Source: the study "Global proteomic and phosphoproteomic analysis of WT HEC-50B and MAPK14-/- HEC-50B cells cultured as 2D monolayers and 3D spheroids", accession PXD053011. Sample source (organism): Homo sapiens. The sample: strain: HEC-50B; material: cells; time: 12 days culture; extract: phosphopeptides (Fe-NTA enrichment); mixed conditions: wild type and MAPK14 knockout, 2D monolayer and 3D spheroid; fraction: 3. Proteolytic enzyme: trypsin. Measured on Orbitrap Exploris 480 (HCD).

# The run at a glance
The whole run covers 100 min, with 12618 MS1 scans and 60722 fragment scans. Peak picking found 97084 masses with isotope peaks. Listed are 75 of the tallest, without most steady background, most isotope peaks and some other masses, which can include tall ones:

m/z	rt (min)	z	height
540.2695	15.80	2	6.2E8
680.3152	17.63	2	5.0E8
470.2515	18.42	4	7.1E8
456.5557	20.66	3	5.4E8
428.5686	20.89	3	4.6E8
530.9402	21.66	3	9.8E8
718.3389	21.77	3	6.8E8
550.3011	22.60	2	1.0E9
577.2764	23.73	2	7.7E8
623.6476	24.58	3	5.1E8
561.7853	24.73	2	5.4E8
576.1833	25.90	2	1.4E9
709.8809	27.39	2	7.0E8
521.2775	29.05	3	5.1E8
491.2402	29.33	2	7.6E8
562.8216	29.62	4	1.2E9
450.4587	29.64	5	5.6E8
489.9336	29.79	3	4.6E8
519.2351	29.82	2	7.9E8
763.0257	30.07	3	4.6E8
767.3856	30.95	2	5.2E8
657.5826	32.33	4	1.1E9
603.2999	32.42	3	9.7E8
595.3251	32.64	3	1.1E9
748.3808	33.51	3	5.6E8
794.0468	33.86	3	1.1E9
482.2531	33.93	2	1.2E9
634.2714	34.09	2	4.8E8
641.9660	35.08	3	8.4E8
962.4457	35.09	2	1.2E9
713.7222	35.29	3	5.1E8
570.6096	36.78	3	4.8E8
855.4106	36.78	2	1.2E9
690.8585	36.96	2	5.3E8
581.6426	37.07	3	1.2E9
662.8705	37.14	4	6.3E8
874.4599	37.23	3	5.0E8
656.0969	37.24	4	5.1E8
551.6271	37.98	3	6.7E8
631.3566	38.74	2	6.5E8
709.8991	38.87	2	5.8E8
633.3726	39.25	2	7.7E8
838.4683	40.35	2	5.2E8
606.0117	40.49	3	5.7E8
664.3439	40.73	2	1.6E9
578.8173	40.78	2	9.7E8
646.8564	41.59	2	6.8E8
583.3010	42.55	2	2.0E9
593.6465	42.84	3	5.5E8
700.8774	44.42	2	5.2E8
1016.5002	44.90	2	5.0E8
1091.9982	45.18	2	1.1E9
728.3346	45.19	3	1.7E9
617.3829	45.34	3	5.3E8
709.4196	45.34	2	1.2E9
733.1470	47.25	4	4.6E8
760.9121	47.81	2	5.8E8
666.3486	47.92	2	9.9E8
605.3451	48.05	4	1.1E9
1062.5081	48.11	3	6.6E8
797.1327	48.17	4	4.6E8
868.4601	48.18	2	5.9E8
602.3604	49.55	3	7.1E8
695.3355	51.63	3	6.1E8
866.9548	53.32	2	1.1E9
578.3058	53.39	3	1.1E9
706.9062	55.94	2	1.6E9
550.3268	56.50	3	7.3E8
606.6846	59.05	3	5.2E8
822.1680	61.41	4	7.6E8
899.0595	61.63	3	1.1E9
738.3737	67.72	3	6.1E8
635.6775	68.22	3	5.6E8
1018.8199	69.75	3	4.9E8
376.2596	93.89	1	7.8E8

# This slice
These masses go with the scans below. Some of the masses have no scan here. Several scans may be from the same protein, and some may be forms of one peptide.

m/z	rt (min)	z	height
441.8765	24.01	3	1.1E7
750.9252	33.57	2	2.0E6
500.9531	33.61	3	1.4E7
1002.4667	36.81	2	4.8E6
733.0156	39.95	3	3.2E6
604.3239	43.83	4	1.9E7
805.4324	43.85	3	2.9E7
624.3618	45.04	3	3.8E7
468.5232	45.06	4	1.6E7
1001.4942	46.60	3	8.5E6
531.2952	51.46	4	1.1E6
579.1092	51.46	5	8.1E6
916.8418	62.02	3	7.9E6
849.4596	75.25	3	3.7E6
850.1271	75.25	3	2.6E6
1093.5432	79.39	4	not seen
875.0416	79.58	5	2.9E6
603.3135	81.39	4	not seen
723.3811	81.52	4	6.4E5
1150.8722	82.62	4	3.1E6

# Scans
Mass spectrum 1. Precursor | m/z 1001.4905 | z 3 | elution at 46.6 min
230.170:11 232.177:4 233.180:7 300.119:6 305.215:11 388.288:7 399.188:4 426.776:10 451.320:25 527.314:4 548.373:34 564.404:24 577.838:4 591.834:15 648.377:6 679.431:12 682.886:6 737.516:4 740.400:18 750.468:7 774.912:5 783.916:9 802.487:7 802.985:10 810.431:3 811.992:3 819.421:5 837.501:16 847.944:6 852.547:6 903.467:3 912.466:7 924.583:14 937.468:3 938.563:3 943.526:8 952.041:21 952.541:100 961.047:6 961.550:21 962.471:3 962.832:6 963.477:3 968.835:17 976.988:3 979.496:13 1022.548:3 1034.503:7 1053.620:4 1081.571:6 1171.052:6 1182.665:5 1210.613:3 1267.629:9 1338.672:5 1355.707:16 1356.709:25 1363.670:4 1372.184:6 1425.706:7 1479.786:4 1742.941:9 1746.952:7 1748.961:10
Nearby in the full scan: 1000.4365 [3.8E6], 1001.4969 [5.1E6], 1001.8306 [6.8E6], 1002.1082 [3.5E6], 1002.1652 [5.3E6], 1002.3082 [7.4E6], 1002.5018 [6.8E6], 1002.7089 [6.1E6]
Match: (tmtpro)-K(tmtpro)DSNELS(ph)DSAGEEDSADLK(tmtpro) (confidence 99%)
Source protein: ATPase MORC2 (MORC2, Q9Y6X9)
Assignments:
230.170 11 ?
232.177 4 ?
233.180 7 ?
300.119 6 ?
305.215 11 whole tag
388.288 7 ?
399.188 4 ?
426.776 10 b2^2
451.320 25 y1
527.314 4 b4^2
548.373 34 ?
564.404 24 y2
577.838 4 ?
591.834 15 b5^2
648.377 6 b6^2
679.431 12 y3
682.886 6 b7-98^2
737.516 4 b1
740.400 18 b8-98^2
750.468 7 y4
774.912 5 ?
783.916 9 b9-98^2
802.487 7 ?
802.985 10 ?
810.431 3 ?
811.992 3 ?
819.421 5 ?
837.501 16 y5
847.944 6 b11-98^2
852.547 6 b2
903.467 3 ?
912.466 7 b12-98^2
924.583 14 ?
937.468 3 ?
938.563 3 ?
943.526 8 ?
952.041 21 ?
952.541 100 ?
961.047 6 ?
961.550 21 ?
962.471 3 ?
962.832 6 ?
963.477 3 ?
968.835 17 parent-98^3
976.988 3 b13-98^2
979.496 13 ?
1022.548 3 ?
1034.503 7 b14-98^2
1053.620 4 b4
1081.571 6 y7
1171.052 6 b17-98^2
1182.665 5 b5
1210.613 3 y8
1267.629 9 y9
1338.672 5 y10
1355.707 16 ?
1356.709 25 ?
1363.670 4 ?
1372.184 6 ?
1425.706 7 y11
1479.786 4 b8-98
1742.941 9 ?
1746.952 7 ?
1748.961 10 ?

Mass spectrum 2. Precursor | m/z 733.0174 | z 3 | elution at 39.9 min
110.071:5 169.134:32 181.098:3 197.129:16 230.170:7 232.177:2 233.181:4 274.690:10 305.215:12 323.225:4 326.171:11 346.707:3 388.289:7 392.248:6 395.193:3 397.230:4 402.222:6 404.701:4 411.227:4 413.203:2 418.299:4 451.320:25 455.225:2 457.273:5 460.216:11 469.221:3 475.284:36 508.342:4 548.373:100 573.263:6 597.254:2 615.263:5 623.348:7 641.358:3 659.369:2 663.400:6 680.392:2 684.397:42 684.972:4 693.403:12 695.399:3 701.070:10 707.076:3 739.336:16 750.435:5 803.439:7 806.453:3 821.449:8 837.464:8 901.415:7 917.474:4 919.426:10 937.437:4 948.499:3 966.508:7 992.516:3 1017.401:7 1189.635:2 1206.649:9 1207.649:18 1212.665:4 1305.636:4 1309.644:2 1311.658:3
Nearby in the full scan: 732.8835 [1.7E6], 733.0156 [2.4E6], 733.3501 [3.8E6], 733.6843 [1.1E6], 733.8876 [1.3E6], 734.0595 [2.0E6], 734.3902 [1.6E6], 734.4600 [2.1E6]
Match: (tmtpro)-ST(ph)PS(ph)PTPVESSDPK(tmtpro) (confidence 60%); alternatively (tmtpro)-ST(ph)PSPT(ph)PVESSDPK(tmtpro) (confidence 35%)
Source protein: Zinc finger protein 358 (ZNF358, Q9NW07)
Assignments (top candidate):
110.071 5 ?
169.134 32 internal PV-28
181.098 3 ?
197.129 16 internal PV
230.170 7 ?
232.177 2 ?
233.181 4 ?
274.690 10 y2^2
305.215 12 whole tag
323.225 4 ?
326.171 11 internal PVE
346.707 3 ?
388.289 7 ?
392.248 6 b1
395.193 3 ?
397.230 4 ?
402.222 6 ?
404.701 4 ?
411.227 4 ?
413.203 2 internal PVES
418.299 4 ?
451.320 25 y1
455.225 2 ?
457.273 5 ?
460.216 11 ?
469.221 3 ?
475.284 36 b2-98
508.342 4 ?
548.373 100 y2
573.263 6 b2
597.254 2 ?
615.263 5 internal PVESSD
623.348 7 ?
641.358 3 ?
659.369 2 ?
663.400 6 y3
680.392 2 ?
684.397 42 ?
684.972 4 ?
693.403 12 ?
695.399 3 ?
701.070 10 ?
707.076 3 ?
739.336 16 b4-98
750.435 5 y4
803.439 7 ?
806.453 3 ?
821.449 8 ?
837.464 8 y5
901.415 7 ?
917.474 4 ?
919.426 10 ?
937.437 4 b6-98
948.499 3 y6-18
966.508 7 y6
992.516 3 ?
1017.401 7 b6-18
1189.635 2 ?
1206.649 9 ?
1207.649 18 ?
1212.665 4 ?
1305.636 4 ?
1309.644 2 ?
1311.658 3 ?

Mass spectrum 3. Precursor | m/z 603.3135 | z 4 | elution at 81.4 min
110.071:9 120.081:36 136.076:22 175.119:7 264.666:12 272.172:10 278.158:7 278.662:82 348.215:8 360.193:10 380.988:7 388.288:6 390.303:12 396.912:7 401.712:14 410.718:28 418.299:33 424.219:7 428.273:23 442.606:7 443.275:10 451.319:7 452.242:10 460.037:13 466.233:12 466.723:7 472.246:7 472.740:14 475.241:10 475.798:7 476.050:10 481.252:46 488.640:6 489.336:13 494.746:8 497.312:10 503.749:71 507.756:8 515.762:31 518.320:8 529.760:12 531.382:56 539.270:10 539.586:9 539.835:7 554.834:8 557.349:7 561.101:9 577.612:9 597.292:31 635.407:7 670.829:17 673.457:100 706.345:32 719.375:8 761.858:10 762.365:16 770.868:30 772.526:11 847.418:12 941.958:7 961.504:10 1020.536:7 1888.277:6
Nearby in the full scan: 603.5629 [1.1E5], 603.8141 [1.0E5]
Match: (tmtpro)-LLAAVEAFYS(ph)PPSHDRPR (confidence 99%)
Source protein: Calcium homeostasis endoplasmic reticulum protein (CHERP, Q8IWX8)
Assignments:
110.071 9 imm(H)
120.081 36 imm(F)
136.076 22 imm(Y)
175.119 7 y1
264.666 12 ?
272.172 10 y2
278.158 7 ?
278.662 82 ?
348.215 8 ?
360.193 10 ?
380.988 7 ?
388.288 6 ?
390.303 12 a1
396.912 7 ?
401.712 14 ?
410.718 28 ?
418.299 33 b1
424.219 7 ?
428.273 23 y3
442.606 7 ?
443.275 10 ?
451.319 7 ?
452.242 10 ?
460.037 13 ?
466.233 12 ?
466.723 7 ?
472.246 7 y8-18^2
472.740 14 y8-17^2
475.241 10 ?
475.798 7 ?
476.050 10 ?
481.252 46 y8^2
488.640 6 ?
489.336 13 ?
494.746 8 ?
497.312 10 ?
503.749 71 ?
507.756 8 ?
515.762 31 y9-98^2
518.320 8 ?
529.760 12 ?
531.382 56 b2
539.270 10 ?
539.586 9 ?
539.835 7 ?
554.834 8 ?
557.349 7 ?
561.101 9 ?
577.612 9 ?
597.292 31 y10-98^2
635.407 7 ?
670.829 17 y11-98^2
673.457 100 b4
706.345 32 y12-98^2
719.375 8 ?
761.858 10 ?
762.365 16 ?
770.868 30 y13-98^2
772.526 11 b5
847.418 12 y7-17
941.958 7 ?
961.504 10 y8
1020.536 7 ?
1888.277 6 ?

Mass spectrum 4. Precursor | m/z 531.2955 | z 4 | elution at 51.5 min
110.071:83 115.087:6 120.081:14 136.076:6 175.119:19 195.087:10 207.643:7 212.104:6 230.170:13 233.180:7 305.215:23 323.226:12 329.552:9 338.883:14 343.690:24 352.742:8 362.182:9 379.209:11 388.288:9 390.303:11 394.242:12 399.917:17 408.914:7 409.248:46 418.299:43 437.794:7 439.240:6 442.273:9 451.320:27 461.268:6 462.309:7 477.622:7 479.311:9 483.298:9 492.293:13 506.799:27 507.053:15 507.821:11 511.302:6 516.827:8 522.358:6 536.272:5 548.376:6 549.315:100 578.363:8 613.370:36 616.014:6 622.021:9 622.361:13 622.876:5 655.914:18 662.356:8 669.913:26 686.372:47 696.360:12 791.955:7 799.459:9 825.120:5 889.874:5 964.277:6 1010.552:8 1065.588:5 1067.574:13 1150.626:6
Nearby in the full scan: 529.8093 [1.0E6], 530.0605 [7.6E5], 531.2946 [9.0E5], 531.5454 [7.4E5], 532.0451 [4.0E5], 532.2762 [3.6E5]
Match: (tmtpro)-HK(tmtpro)T(ph)GPNLHGLFGR (confidence 99%)
Source protein: Cytochrome c (CYCS, P99999)
Assignments:
110.071 83 imm(H)
115.087 6 ?
120.081 14 imm(F)
136.076 6 ?
175.119 19 y1
195.087 10 internal HG
207.643 7 ?
212.104 6 internal PN
230.170 13 ?
233.180 7 ?
305.215 23 whole tag
323.226 12 ?
329.552 9 ?
338.883 14 ?
343.690 24 y6^2
352.742 8 ?
362.182 9 y3-17
379.209 11 y3
388.288 9 ?
390.303 11 ?
394.242 12 ?
399.917 17 ?
408.914 7 ?
409.248 46 ?
418.299 43 ?
437.794 7 b2^2
439.240 6 ?
442.273 9 b1
451.320 27 ?
461.268 6 ?
462.309 7 ?
477.622 7 ?
479.311 9 b3-98^2
483.298 9 ?
492.293 13 y4
506.799 27 parent-98^4
507.053 15 parent-98^4 iso1
507.821 11 b4-98^2
511.302 6 ?
516.827 8 ?
522.358 6 ?
536.272 5 ?
548.376 6 ?
549.315 100 y5
578.363 8 ?
613.370 36 b6-98^2
616.014 6 ?
622.021 9 ?
622.361 13 ?
622.876 5 ?
655.914 18 ?
662.356 8 b6^2
669.913 26 b7-98^2
686.372 47 y6
696.360 12 ?
791.955 7 y12-98^2
799.459 9 y7
825.120 5 ?
889.874 5 ?
964.277 6 ?
1010.552 8 y9
1065.588 5 ?
1067.574 13 y10
1150.626 6 ?

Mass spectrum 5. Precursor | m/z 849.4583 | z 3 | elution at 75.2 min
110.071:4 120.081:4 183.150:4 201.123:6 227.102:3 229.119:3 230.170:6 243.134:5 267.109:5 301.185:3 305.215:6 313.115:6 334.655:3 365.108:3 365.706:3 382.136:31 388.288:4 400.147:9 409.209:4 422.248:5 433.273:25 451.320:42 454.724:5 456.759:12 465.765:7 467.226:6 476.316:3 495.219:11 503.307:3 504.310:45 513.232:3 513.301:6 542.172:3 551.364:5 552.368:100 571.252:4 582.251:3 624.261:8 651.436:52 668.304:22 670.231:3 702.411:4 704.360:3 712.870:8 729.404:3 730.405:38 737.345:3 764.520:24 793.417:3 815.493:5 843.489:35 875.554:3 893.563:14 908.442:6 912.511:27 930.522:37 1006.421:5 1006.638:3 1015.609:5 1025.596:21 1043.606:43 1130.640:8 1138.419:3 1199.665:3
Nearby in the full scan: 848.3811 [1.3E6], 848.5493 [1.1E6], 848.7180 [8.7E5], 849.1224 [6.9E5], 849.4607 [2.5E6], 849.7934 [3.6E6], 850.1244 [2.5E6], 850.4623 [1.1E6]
Match: (tmtpro)-QAPELSLSS(ph)QDLELVTK(tmtpro) (confidence 95%)
Source protein: DNA fragmentation factor subunit alpha (DFFA, O00273)
Assignments:
110.071 4 ?
120.081 4 ?
183.150 4 ?
201.123 6 internal LS
227.102 3 internal PE
229.119 3 internal DL
230.170 6 ?
243.134 5 internal EL
267.109 5 ?
301.185 3 ?
305.215 6 whole tag
313.115 6 ?
334.655 3 ?
365.108 3 ?
365.706 3 ?
382.136 31 ?
388.288 4 ?
400.147 9 ?
409.209 4 ?
422.248 5 ?
433.273 25 b1
451.320 42 y1
454.724 5 ?
456.759 12 ?
465.765 7 ?
467.226 6 ?
476.316 3 a2
495.219 11 ?
503.307 3 ?
504.310 45 b2
513.232 3 ?
513.301 6 ?
542.172 3 ?
551.364 5 ?
552.368 100 y2
571.252 4 ?
582.251 3 ?
624.261 8 ?
651.436 52 y3
668.304 22 ?
670.231 3 ?
702.411 4 a4
704.360 3 ?
712.870 8 ?
729.404 3 ?
730.405 38 b4
737.345 3 ?
764.520 24 y4
793.417 3 ?
815.493 5 a5
843.489 35 b5
875.554 3 y5-18
893.563 14 y5
908.442 6 ?
912.511 27 b6-18
930.522 37 b6
1006.421 5 ?
1006.638 3 y6
1015.609 5 a7
1025.596 21 b7-18
1043.606 43 b7
1130.640 8 b8
1138.419 3 ?
1199.665 3 b9-98

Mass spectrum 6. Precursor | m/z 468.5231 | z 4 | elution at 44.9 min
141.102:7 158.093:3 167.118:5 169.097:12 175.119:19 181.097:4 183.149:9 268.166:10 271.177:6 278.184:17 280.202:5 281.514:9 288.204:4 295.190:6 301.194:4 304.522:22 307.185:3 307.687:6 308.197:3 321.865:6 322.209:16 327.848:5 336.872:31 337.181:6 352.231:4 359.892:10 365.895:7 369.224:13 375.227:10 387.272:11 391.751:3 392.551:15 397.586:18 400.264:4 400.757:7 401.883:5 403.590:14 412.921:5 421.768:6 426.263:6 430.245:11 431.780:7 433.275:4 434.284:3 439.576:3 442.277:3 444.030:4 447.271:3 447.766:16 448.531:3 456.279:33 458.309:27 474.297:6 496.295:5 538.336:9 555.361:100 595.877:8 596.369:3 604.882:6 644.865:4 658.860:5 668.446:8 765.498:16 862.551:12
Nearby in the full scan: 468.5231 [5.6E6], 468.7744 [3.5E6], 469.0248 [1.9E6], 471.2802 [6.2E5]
Match: (tmtpro)-QRPRS(ph)PPLPAVIR (confidence 99%)
Source protein: ATPase MORC2 (MORC2, Q9Y6X9)
Assignments:
141.102 7 internal PA-28
158.093 3 y1-17
167.118 5 ?
169.097 12 internal PA
175.119 19 y1
181.097 4 ?
183.149 9 ?
268.166 10 internal PAV
271.177 6 y2-17
278.184 17 y5^2
280.202 5 ?
281.514 9 b4^3
288.204 4 y2
295.190 6 b2^2
301.194 4 ?
304.522 22 ?
307.185 3 ?
307.687 6 ?
308.197 3 internal PPL
321.865 6 ?
322.209 16 ?
327.848 5 ?
336.872 31 ?
337.181 6 b5^3
352.231 4 ?
359.892 10 ?
365.895 7 ?
369.224 13 ?
375.227 10 ?
387.272 11 y3
391.751 3 ?
392.551 15 ?
397.586 18 ?
400.264 4 ?
400.757 7 ?
401.883 5 b7^3
403.590 14 ?
412.921 5 ?
421.768 6 b4^2
426.263 6 ?
430.245 11 ?
431.780 7 y8^2
433.275 4 b1
434.284 3 ?
439.576 3 b8^3
442.277 3 ?
444.030 4 parent-98^4
447.271 3 ?
447.766 16 ?
448.531 3 ?
456.279 33 b5-98^2
458.309 27 y4
474.297 6 ?
496.295 5 ?
538.336 9 y5-17
555.361 100 y5
595.877 8 ?
596.369 3 ?
604.882 6 ?
644.865 4 ?
658.860 5 b8^2
668.446 8 y6
765.498 16 y7
862.551 12 y8

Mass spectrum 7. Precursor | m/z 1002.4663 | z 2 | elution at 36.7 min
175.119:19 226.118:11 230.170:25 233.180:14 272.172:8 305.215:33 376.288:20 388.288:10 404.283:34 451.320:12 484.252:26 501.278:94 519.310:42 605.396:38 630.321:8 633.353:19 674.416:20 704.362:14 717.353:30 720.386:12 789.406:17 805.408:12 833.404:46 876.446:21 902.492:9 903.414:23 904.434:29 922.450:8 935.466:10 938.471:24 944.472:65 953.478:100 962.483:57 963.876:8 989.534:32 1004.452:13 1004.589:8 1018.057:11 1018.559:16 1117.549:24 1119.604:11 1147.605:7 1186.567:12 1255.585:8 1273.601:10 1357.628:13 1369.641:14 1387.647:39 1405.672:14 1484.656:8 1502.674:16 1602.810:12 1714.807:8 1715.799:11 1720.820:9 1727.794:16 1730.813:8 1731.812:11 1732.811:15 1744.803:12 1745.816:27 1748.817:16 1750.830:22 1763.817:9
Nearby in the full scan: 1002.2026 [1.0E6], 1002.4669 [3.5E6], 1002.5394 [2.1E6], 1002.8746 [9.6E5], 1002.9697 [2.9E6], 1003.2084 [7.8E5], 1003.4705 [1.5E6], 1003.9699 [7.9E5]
Match: (tmtpro)-VDNSS(ph)LTGESEPQTR (confidence 98%)
Source protein: Sodium/potassium-transporting ATPase subunit alpha-1 (ATP1A1, P05023) (or a close relative)
Assignments:
175.119 19 y1
226.118 11 internal PQ
230.170 25 ?
233.180 14 ?
272.172 8 ?
305.215 33 whole tag
376.288 20 a1
388.288 10 ?
404.283 34 b1
451.320 12 ?
484.252 26 y4-17
501.278 94 y4
519.310 42 b2
605.396 38 ?
630.321 8 y5
633.353 19 b3
674.416 20 ?
704.362 14 ?
717.353 30 y6
720.386 12 b4
789.406 17 b5-98
805.408 12 ?
833.404 46 ?
876.446 21 ?
902.492 9 b6-98
903.414 23 y8
904.434 29 ?
922.450 8 ?
935.466 10 ?
938.471 24 ?
944.472 65 ?
953.478 100 parent-98^2
962.483 57 ?
963.876 8 ?
989.534 32 ?
1004.452 13 ?
1004.589 8 ?
1018.057 11 ?
1018.559 16 ?
1117.549 24 y10
1119.604 11 ?
1147.605 7 ?
1186.567 12 y11-98
1255.585 8 ?
1273.601 10 y12-98
1357.628 13 ?
1369.641 14 ?
1387.647 39 y13-98
1405.672 14 b11-98
1484.656 8 ?
1502.674 16 y14-98
1602.810 12 ?
1714.807 8 ?
1715.799 11 ?
1720.820 9 ?
1727.794 16 ?
1730.813 8 ?
1731.812 11 ?
1732.811 15 ?
1744.803 12 ?
1745.816 27 ?
1748.817 16 ?
1750.830 22 ?
1763.817 9 ?

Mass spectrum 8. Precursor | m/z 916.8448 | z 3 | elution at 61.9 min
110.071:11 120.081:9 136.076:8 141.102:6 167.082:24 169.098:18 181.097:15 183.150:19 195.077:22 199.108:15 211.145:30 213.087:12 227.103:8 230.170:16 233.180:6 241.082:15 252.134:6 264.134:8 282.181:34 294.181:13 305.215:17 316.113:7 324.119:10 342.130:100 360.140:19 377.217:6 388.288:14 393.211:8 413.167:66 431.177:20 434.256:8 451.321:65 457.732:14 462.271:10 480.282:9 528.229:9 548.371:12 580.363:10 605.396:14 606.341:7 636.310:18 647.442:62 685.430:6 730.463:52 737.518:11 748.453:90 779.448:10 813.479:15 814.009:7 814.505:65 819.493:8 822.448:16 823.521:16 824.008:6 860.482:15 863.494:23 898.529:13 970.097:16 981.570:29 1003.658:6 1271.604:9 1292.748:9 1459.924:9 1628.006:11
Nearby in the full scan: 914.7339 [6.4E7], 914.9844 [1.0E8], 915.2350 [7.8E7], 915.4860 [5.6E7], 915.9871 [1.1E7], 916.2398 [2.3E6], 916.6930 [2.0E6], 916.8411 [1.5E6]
Match: (ac)-SETAPLAPTIPAPAEK(tmtpro)T(ph)PVK(tmtpro) (confidence 90%)
Source protein: Histone H1.3 (H1-3, P16402)
Assignments:
110.071 11 ?
120.081 9 ?
136.076 8 ?
141.102 6 internal AP-28
167.082 24 ?
169.098 18 internal AP
181.097 15 internal PT-18
183.150 19 internal PL-28
195.077 22 ?
199.108 15 internal PT
211.145 30 internal PL
213.087 12 ?
227.103 8 ?
230.170 16 ?
233.180 6 ?
241.082 15 b2-18
252.134 6 ?
264.134 8 ?
282.181 34 internal APL
294.181 13 ?
305.215 17 whole tag
316.113 7 ?
324.119 10 ?
342.130 100 b3-18
360.140 19 b3
377.217 6 ?
388.288 14 ?
393.211 8 ?
413.167 66 b4-18
431.177 20 b4
434.256 8 ?
451.321 65 y1
457.732 14 ?
462.271 10 ?
480.282 9 internal PLAPT
528.229 9 b5
548.371 12 ?
580.363 10 ?
605.396 14 ?
606.341 7 ?
636.310 18 ?
647.442 62 y3
685.430 6 ?
730.463 52 y8-98^2
737.518 11 ?
748.453 90 ?
779.448 10 y8^2
813.479 15 ?
814.009 7 ?
814.505 65 y10-98^2
819.493 8 ?
822.448 16 ?
823.521 16 ?
824.008 6 ?
860.482 15 ?
863.494 23 y10^2
898.529 13 internal PAPAEK(tmtpro)
970.097 16 y13-98^2
981.570 29 ?
1003.658 6 ?
1271.604 9 ?
1292.748 9 ?
1459.924 9 y8-98
1628.006 11 y10-98

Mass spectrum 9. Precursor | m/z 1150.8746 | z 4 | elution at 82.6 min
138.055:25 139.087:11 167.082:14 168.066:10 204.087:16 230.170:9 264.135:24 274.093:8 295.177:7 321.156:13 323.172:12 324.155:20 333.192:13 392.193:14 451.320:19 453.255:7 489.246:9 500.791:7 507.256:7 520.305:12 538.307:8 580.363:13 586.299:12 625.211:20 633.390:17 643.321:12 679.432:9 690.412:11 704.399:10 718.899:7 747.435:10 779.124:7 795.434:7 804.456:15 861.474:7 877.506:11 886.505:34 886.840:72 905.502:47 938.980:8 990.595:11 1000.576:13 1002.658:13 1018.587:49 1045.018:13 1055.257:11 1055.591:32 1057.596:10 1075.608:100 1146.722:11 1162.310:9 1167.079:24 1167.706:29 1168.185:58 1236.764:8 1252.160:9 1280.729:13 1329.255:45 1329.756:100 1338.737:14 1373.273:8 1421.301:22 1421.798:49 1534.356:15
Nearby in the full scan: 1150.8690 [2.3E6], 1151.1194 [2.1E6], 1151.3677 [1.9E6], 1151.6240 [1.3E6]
Match: (tmtpro)-GGTLGGGTLGPPS(ph)PPGAPSPPEPGGEIELVFRPHPLLVEK(tmtpro) picked at isotope +1 (confidence 85%)
Source protein: E3 ubiquitin-protein ligase RING1 (RING1, Q06587)
Assignments:
138.055 25 ?
139.087 11 ?
167.082 14 ?
168.066 10 ?
204.087 16 ?
230.170 9 ?
264.135 24 ?
274.093 8 ?
295.177 7 ?
321.156 13 ?
323.172 12 internal PPGA
324.155 20 internal PPE
333.192 13 ?
392.193 14 ?
451.320 19 y1
453.255 7 ?
489.246 9 ?
500.791 7 ?
507.256 7 internal PPGAPS
520.305 12 b3
538.307 8 ?
580.363 13 y2
586.299 12 ?
625.211 20 ?
633.390 17 b4
643.321 12 ?
679.432 9 y3
690.412 11 b5
704.399 10 ?
718.899 7 ?
747.435 10 b6
779.124 7 ?
795.434 7 ?
804.456 15 b7
861.474 7 ?
877.506 11 a8
886.505 34 y21^3
886.840 72 y21^3 iso1
905.502 47 b8
938.980 8 ?
990.595 11 a9
1000.576 13 b9-18
1002.658 13 y6
1018.587 49 b9
1045.018 13 ?
1055.257 11 y27^3
1055.591 32 y27^3 iso1
1057.596 10 b10-18
1075.608 100 b10
1146.722 11 ?
1162.310 9 ?
1167.079 24 ?
1167.706 29 ?
1168.185 58 ?
1236.764 8 y8
1252.160 9 ?
1280.729 13 y20^2
1329.255 45 y21^2
1329.756 100 y21^2 iso1
1338.737 14 b13-98
1373.273 8 ?
1421.301 22 y23^2
1421.798 49 y23^2 iso1
1534.356 15 ?

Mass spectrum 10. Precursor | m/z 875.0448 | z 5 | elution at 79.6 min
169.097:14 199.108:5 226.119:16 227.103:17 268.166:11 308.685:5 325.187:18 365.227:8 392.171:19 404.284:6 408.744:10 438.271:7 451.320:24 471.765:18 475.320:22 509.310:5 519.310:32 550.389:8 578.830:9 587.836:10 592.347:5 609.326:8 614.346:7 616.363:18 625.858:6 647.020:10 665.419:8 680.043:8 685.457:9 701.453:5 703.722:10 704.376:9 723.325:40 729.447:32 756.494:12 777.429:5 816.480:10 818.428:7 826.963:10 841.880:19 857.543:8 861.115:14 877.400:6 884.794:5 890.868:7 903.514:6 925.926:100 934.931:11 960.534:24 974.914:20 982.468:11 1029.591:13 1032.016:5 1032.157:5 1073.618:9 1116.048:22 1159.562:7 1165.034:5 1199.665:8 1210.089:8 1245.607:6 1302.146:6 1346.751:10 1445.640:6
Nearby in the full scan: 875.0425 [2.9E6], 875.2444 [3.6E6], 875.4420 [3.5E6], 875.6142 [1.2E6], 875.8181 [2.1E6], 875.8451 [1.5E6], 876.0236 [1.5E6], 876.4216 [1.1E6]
Match: (tmtpro)-VDPISSGLTATPQVLATSPAVLPAPAS(ph)PPRPFSC(cam)PDC(cam)GR (confidence 99%)
Source protein: Zinc finger protein 358 (ZNF358, Q9NW07)
Assignments:
169.097 14 internal PA
199.108 5 internal TP
226.119 16 internal PQ
227.103 17 ?
268.166 11 internal PAV
308.685 5 ?
325.187 18 internal PQV
365.227 8 ?
392.171 19 y3
404.284 6 b1
408.744 10 ?
438.271 7 internal PQVL
451.320 24 ?
471.765 18 ?
475.320 22 ?
509.310 5 internal PQVLA
519.310 32 b2
550.389 8 ?
578.830 9 ?
587.836 10 ?
592.347 5 ?
609.326 8 ?
614.346 7 ?
616.363 18 b3
625.858 6 ?
647.020 10 ?
665.419 8 ?
680.043 8 ?
685.457 9 ?
701.453 5 a4
703.722 10 ?
704.376 9 ?
723.325 40 y12^2
729.447 32 b4
756.494 12 ?
777.429 5 ?
816.480 10 b5
818.428 7 ?
826.963 10 ?
841.880 19 y15-98^2
857.543 8 ?
861.115 14 ?
877.400 6 y16-98^2
884.794 5 ?
890.868 7 y15^2
903.514 6 b6
925.926 100 y17-98^2
934.931 11 ?
960.534 24 b7
974.914 20 y17^2
982.468 11 y18-98^2
1029.591 13 ?
1032.016 5 ?
1032.157 5 ?
1073.618 9 b8
1116.048 22 y21-98^2
1159.562 7 y22-98^2
1165.034 5 y21^2
1199.665 8 ?
1210.089 8 y23-98^2
1245.607 6 y24-98^2
1302.146 6 y25-98^2
1346.751 10 b11
1445.640 6 y12

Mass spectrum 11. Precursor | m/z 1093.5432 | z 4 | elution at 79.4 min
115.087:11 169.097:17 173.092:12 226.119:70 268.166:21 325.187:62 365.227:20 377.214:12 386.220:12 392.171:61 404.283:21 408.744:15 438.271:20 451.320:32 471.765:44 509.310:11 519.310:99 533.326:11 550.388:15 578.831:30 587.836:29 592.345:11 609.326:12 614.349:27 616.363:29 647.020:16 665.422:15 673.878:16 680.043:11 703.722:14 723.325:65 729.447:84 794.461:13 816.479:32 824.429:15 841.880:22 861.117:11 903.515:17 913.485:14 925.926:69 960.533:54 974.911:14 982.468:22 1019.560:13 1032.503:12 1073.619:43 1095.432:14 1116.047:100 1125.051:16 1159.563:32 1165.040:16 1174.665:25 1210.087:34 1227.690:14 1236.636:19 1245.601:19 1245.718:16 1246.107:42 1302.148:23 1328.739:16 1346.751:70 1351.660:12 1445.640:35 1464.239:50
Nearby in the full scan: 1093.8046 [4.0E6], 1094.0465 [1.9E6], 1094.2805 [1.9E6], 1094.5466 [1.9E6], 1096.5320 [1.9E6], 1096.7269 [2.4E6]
The same neutral mass as scan 10, at another charge and at about the same time. Recurring here: that scan's b7, b8, b11, y3, y12, y12^2, y17^2 and y21^2.
Match: (tmtpro)-VDPISSGLTATPQVLATSPAVLPAPAS(ph)PPRPFSC(cam)PDC(cam)GR (confidence 90%)
Source protein: Zinc finger protein 358 (ZNF358, Q9NW07)
Assignments:
115.087 11 ?
169.097 17 internal PA
173.092 12 internal TA
226.119 70 internal PQ
268.166 21 internal PAV
325.187 62 internal PQV
365.227 20 ?
377.214 12 ?
386.220 12 ?
392.171 61 y3
404.283 21 b1
408.744 15 ?
438.271 20 internal PQVL
451.320 32 ?
471.765 44 ?
509.310 11 internal PQVLA
519.310 99 b2
533.326 11 ?
550.388 15 ?
578.831 30 ?
587.836 29 ?
592.345 11 ?
609.326 12 ?
614.349 27 ?
616.363 29 b3
647.020 16 ?
665.422 15 ?
673.878 16 ?
680.043 11 ?
703.722 14 ?
723.325 65 y12^2
729.447 84 b4
794.461 13 ?
816.479 32 b5
824.429 15 ?
841.880 22 y15-98^2
861.117 11 ?
903.515 17 b6
913.485 14 ?
925.926 69 y17-98^2
960.533 54 b7
974.911 14 y17^2
982.468 22 y18-98^2
1019.560 13 ?
1032.503 12 ?
1073.619 43 b8
1095.432 14 y9
1116.047 100 y21-98^2
1125.051 16 ?
1159.563 32 y22-98^2
1165.040 16 y21^2
1174.665 25 b9
1210.087 34 y23-98^2
1227.690 14 b10-18
1236.636 19 ?
1245.601 19 y24-98^2
1245.718 16 ?
1246.107 42 y24-98^2 iso1
1302.148 23 y25-98^2
1328.739 16 b11-18
1346.751 70 b11
1351.660 12 ?
1445.640 35 y12
1464.239 50 y28-98^2

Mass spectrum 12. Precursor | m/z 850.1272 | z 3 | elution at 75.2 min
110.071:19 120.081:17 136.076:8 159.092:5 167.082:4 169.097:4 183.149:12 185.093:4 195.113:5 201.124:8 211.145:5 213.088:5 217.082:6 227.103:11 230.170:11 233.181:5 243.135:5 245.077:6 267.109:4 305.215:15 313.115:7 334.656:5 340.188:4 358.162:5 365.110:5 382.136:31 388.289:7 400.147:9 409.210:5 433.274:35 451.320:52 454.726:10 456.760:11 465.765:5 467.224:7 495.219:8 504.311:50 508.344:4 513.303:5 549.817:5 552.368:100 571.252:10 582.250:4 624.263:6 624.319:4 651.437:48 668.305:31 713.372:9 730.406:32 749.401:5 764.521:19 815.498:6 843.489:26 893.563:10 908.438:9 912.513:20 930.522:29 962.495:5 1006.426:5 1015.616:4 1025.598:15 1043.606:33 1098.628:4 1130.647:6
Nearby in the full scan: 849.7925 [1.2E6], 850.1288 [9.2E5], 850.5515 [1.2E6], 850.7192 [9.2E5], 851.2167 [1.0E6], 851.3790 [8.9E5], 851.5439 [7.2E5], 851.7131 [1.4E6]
Match: (tmtpro)-QAPELSLSS(ph)QDLELVTK(tmtpro) picked at isotope +2 (confidence 85%); alternatively (tmtpro)-QAPELSLS(ph)SQDLELVTK(tmtpro) picked at isotope +2 (confidence 10%)
Source protein: DNA fragmentation factor subunit alpha (DFFA, O00273)
Assignments (top candidate):
110.071 19 ?
120.081 17 ?
136.076 8 ?
159.092 5 ?
167.082 4 ?
169.097 4 internal AP
183.149 12 ?
185.093 4 ?
195.113 5 ?
201.124 8 internal LS
211.145 5 ?
213.088 5 ?
217.082 6 ?
227.103 11 internal PE
230.170 11 ?
233.181 5 ?
243.135 5 internal EL
245.077 6 ?
267.109 4 ?
305.215 15 whole tag
313.115 7 ?
334.656 5 ?
340.188 4 internal PEL
358.162 5 internal DLE
365.110 5 ?
382.136 31 ?
388.289 7 ?
400.147 9 ?
409.210 5 ?
433.274 35 b1
451.320 52 y1
454.726 10 ?
456.760 11 ?
465.765 5 ?
467.224 7 ?
495.219 8 ?
504.311 50 b2
508.344 4 ?
513.303 5 ?
549.817 5 ?
552.368 100 y2
571.252 10 ?
582.250 4 ?
624.263 6 ?
624.319 4 ?
651.437 48 y3
668.305 31 ?
713.372 9 ?
730.406 32 b4
749.401 5 ?
764.521 19 y4
815.498 6 a5
843.489 26 b5
893.563 10 y5
908.438 9 ?
912.513 20 b6-18
930.522 29 b6
962.495 5 ?
1006.426 5 ?
1015.616 4 a7
1025.598 15 b7-18
1043.606 33 b7
1098.628 4 ?
1130.647 6 b8

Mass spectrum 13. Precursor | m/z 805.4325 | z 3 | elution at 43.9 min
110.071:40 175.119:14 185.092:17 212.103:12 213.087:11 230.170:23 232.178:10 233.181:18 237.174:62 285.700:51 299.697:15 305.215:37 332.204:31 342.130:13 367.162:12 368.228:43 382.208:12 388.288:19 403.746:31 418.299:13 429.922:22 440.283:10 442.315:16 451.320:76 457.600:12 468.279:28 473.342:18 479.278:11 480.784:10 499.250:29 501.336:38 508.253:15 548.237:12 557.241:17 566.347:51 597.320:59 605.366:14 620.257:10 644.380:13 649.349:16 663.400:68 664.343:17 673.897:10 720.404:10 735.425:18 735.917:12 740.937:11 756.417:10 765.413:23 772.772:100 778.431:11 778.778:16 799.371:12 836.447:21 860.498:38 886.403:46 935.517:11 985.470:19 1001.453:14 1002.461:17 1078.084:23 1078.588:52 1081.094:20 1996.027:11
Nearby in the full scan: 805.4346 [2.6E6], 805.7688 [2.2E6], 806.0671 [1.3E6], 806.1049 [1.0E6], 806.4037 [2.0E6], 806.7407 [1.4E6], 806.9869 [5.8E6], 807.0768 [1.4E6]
Match: (tmtpro)-YEPAAVS(ph)EQGDK(tmtpro)K(tmtpro) (confidence 99%)
Source protein: Sodium/potassium-transporting ATPase subunit alpha-1 (ATP1A1, P05023)
Assignments:
110.071 40 ?
175.119 14 ?
185.092 17 ?
212.103 12 ?
213.087 11 ?
230.170 23 ?
232.178 10 ?
233.181 18 ?
237.174 62 ?
285.700 51 ?
299.697 15 ?
305.215 37 whole tag
332.204 31 ?
342.130 13 ?
367.162 12 ?
368.228 43 ?
382.208 12 ?
388.288 19 ?
403.746 31 ?
418.299 13 ?
429.922 22 ?
440.283 10 a1
442.315 16 y2^2
451.320 76 y1
457.600 12 ?
468.279 28 b1
473.342 18 ?
479.278 11 ?
480.784 10 ?
499.250 29 ?
501.336 38 ?
508.253 15 ?
548.237 12 ?
557.241 17 ?
566.347 51 ?
597.320 59 b2
605.366 14 ?
620.257 10 ?
644.380 13 ?
649.349 16 ?
663.400 68 ?
664.343 17 ?
673.897 10 ?
720.404 10 ?
735.425 18 ?
735.917 12 ?
740.937 11 y8-98^2
756.417 10 ?
765.413 23 b4
772.772 100 parent-98^3
778.431 11 ?
778.778 16 ?
799.371 12 ?
836.447 21 b5
860.498 38 y11-98^2
886.403 46 ?
935.517 11 b6
985.470 19 ?
1001.453 14 ?
1002.461 17 ?
1078.084 23 ?
1078.588 52 ?
1081.094 20 ?
1996.027 11 ?

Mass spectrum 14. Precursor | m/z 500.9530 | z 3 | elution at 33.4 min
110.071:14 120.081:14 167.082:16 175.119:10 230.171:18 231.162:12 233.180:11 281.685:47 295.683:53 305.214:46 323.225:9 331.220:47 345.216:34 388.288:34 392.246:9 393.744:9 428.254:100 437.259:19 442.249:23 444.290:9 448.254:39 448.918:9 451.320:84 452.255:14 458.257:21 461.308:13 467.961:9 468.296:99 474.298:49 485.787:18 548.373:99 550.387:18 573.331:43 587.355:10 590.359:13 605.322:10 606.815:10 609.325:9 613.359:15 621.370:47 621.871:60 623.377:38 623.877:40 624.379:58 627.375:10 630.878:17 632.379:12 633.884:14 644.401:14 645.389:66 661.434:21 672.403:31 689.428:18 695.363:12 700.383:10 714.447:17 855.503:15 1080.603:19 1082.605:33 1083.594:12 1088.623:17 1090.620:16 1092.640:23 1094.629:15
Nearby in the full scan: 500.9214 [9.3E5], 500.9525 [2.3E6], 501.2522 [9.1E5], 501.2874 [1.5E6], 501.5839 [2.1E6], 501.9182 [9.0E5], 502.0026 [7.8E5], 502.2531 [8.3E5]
Match: (tmtpro)-REVPS(ph)PK(tmtpro) (confidence 99%)
Source protein: ATPase MORC2 (MORC2, Q9Y6X9)
Assignments:
110.071 14 ?
120.081 14 ?
167.082 16 ?
175.119 10 ?
230.171 18 ?
231.162 12 b1^2
233.180 11 ?
281.685 47 ?
295.683 53 b2^2
305.214 46 whole tag
323.225 9 ?
331.220 47 ?
345.216 34 b3^2
388.288 34 ?
392.246 9 ?
393.744 9 b4^2
428.254 100 b5-98^2
437.259 19 ?
442.249 23 ?
444.290 9 ?
448.254 39 ?
448.918 9 ?
451.320 84 y1
452.255 14 ?
458.257 21 ?
461.308 13 ?
467.961 9 ?
468.296 99 parent-98^3
474.298 49 ?
485.787 18 ?
548.373 99 y2
550.387 18 ?
573.331 43 b2-17
587.355 10 ?
590.359 13 b2
605.322 10 ?
606.815 10 ?
609.325 9 ?
613.359 15 ?
621.370 47 ?
621.871 60 ?
623.377 38 ?
623.877 40 ?
624.379 58 ?
627.375 10 ?
630.878 17 ?
632.379 12 ?
633.884 14 ?
644.401 14 ?
645.389 66 ?
661.434 21 a3
672.403 31 b3-17
689.428 18 b3
695.363 12 ?
700.383 10 ?
714.447 17 y4-98
855.503 15 b5-98
1080.603 19 ?
1082.605 33 ?
1083.594 12 ?
1088.623 17 ?
1090.620 16 ?
1092.640 23 ?
1094.629 15 ?

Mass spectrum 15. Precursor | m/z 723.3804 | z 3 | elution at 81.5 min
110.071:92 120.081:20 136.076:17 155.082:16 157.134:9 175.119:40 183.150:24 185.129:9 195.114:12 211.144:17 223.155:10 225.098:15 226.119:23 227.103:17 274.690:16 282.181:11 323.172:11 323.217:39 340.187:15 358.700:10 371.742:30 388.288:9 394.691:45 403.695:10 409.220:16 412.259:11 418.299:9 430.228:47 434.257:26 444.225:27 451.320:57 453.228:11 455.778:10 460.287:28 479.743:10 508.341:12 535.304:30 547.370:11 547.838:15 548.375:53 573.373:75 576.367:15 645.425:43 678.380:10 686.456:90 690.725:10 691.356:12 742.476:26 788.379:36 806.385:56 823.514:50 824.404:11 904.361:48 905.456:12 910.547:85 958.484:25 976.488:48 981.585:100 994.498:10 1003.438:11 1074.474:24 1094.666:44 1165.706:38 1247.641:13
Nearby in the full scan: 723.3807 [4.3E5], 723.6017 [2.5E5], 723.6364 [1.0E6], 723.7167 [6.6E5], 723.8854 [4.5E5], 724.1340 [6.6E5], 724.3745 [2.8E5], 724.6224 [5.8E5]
Match: (tmtpro)-ETS(ph)SDVALASHILTALR (confidence 65%); alternatively (tmtpro)-ETSS(ph)DVALASHILTALR (confidence 30%)
Source protein: DNA fragmentation factor subunit alpha (DFFA, O00273)
Assignments (top candidate):
110.071 92 imm(H)
120.081 20 ?
136.076 17 ?
155.082 16 ?
157.134 9 internal AL-28
175.119 40 y1
183.150 24 ?
185.129 9 internal AL
195.114 12 ?
211.144 17 ?
223.155 10 ?
225.098 15 internal SH
226.119 23 ?
227.103 17 ?
274.690 16 ?
282.181 11 ?
323.172 11 ?
323.217 39 ?
340.187 15 ?
358.700 10 ?
371.742 30 ?
388.288 9 ?
394.691 45 ?
403.695 10 ?
409.220 16 internal LASH
412.259 11 y7^2
418.299 9 ?
430.228 47 ?
434.257 26 b1
444.225 27 ?
451.320 57 ?
453.228 11 ?
455.778 10 y8^2
460.287 28 y4
479.743 10 ?
508.341 12 ?
535.304 30 b2
547.370 11 ?
547.838 15 y10^2
548.375 53 ?
573.373 75 y5
576.367 15 ?
645.425 43 ?
678.380 10 ?
686.456 90 y6
690.725 10 parent-98^3
691.356 12 b4-98
742.476 26 ?
788.379 36 ?
806.385 56 b5-98
823.514 50 y7
824.404 11 ?
904.361 48 b5
905.456 12 b14^2
910.547 85 y8
958.484 25 ?
976.488 48 b7-98
981.585 100 y9
994.498 10 ?
1003.438 11 b6
1074.474 24 b7
1094.666 44 y10
1165.706 38 y11
1247.641 13 b10-98

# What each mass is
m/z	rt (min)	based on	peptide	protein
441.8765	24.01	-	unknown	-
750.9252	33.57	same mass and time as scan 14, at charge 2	(tmtpro)-REVPS(ph)PK(tmtpro)	MORC2
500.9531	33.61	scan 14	(tmtpro)-REVPS(ph)PK(tmtpro)	MORC2
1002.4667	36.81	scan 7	(tmtpro)-VDNSS(ph)LTGESEPQTR	ATP1A1 (or a close relative)
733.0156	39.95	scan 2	(tmtpro)-ST(ph)PS(ph)PTPVESSDPK(tmtpro) (site uncertain)	ZNF358
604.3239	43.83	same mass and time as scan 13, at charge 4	(tmtpro)-YEPAAVS(ph)EQGDK(tmtpro)K(tmtpro)	ATP1A1
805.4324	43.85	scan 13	(tmtpro)-YEPAAVS(ph)EQGDK(tmtpro)K(tmtpro)	ATP1A1
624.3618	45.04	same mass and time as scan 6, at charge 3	(tmtpro)-QRPRS(ph)PPLPAVIR	MORC2
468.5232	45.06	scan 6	(tmtpro)-QRPRS(ph)PPLPAVIR	MORC2
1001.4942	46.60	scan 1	(tmtpro)-K(tmtpro)DSNELS(ph)DSAGEEDSADLK(tmtpro)	MORC2
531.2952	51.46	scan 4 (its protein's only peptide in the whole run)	(tmtpro)-HK(tmtpro)T(ph)GPNLHGLFGR	CYCS (rests on one peptide)
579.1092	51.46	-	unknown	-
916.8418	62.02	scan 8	(ac)-SETAPLAPTIPAPAEK(tmtpro)T(ph)PVK(tmtpro)	H1-3
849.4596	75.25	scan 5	(tmtpro)-QAPELSLSS(ph)QDLELVTK(tmtpro)	DFFA
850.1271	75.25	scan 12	(tmtpro)-QAPELSLSS(ph)QDLELVTK(tmtpro) picked at isotope +2 (site uncertain)	DFFA
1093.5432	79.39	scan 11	(tmtpro)-VDPISSGLTATPQVLATSPAVLPAPAS(ph)PPRPFSC(cam)PDC(cam)GR	ZNF358
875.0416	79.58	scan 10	(tmtpro)-VDPISSGLTATPQVLATSPAVLPAPAS(ph)PPRPFSC(cam)PDC(cam)GR	ZNF358
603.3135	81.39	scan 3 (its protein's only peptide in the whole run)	(tmtpro)-LLAAVEAFYS(ph)PPSHDRPR	CHERP (rests on one peptide)
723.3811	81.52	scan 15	(tmtpro)-ETS(ph)SDVALASHILTALR (site uncertain)	DFFA
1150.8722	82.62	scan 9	(tmtpro)-GGTLGGGTLGPPS(ph)PPGAPSPPEPGGEIELVFRPHPLLVEK(tmtpro) picked at isotope +1	RING1

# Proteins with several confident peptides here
- Scans 1, 6 and 14: 3 peptides of ATPase MORC2 (MORC2, Q9Y6X9). These scans cover residues 611-623, 707-713 and 771-789 of its 1032 residues.
- Scans 2, 10 and 11: 2 peptides of Zinc finger protein 358 (ZNF358, Q9NW07). These scans cover residues 120-158 and 484-497 of its 568 residues.
- Scans 5, 12 and 15: 2 peptides of DNA fragmentation factor subunit alpha (DFFA, O00273). These scans cover residues 230-246 and 249-265 of its 331 residues.
- Scans 7 and 13: 2 peptides of Sodium/potassium-transporting ATPase subunit alpha-1 (ATP1A1, P05023). These scans cover residues 10-22 and 213-227 of its 1023 residues. 1 of the peptides could also come from a close relative.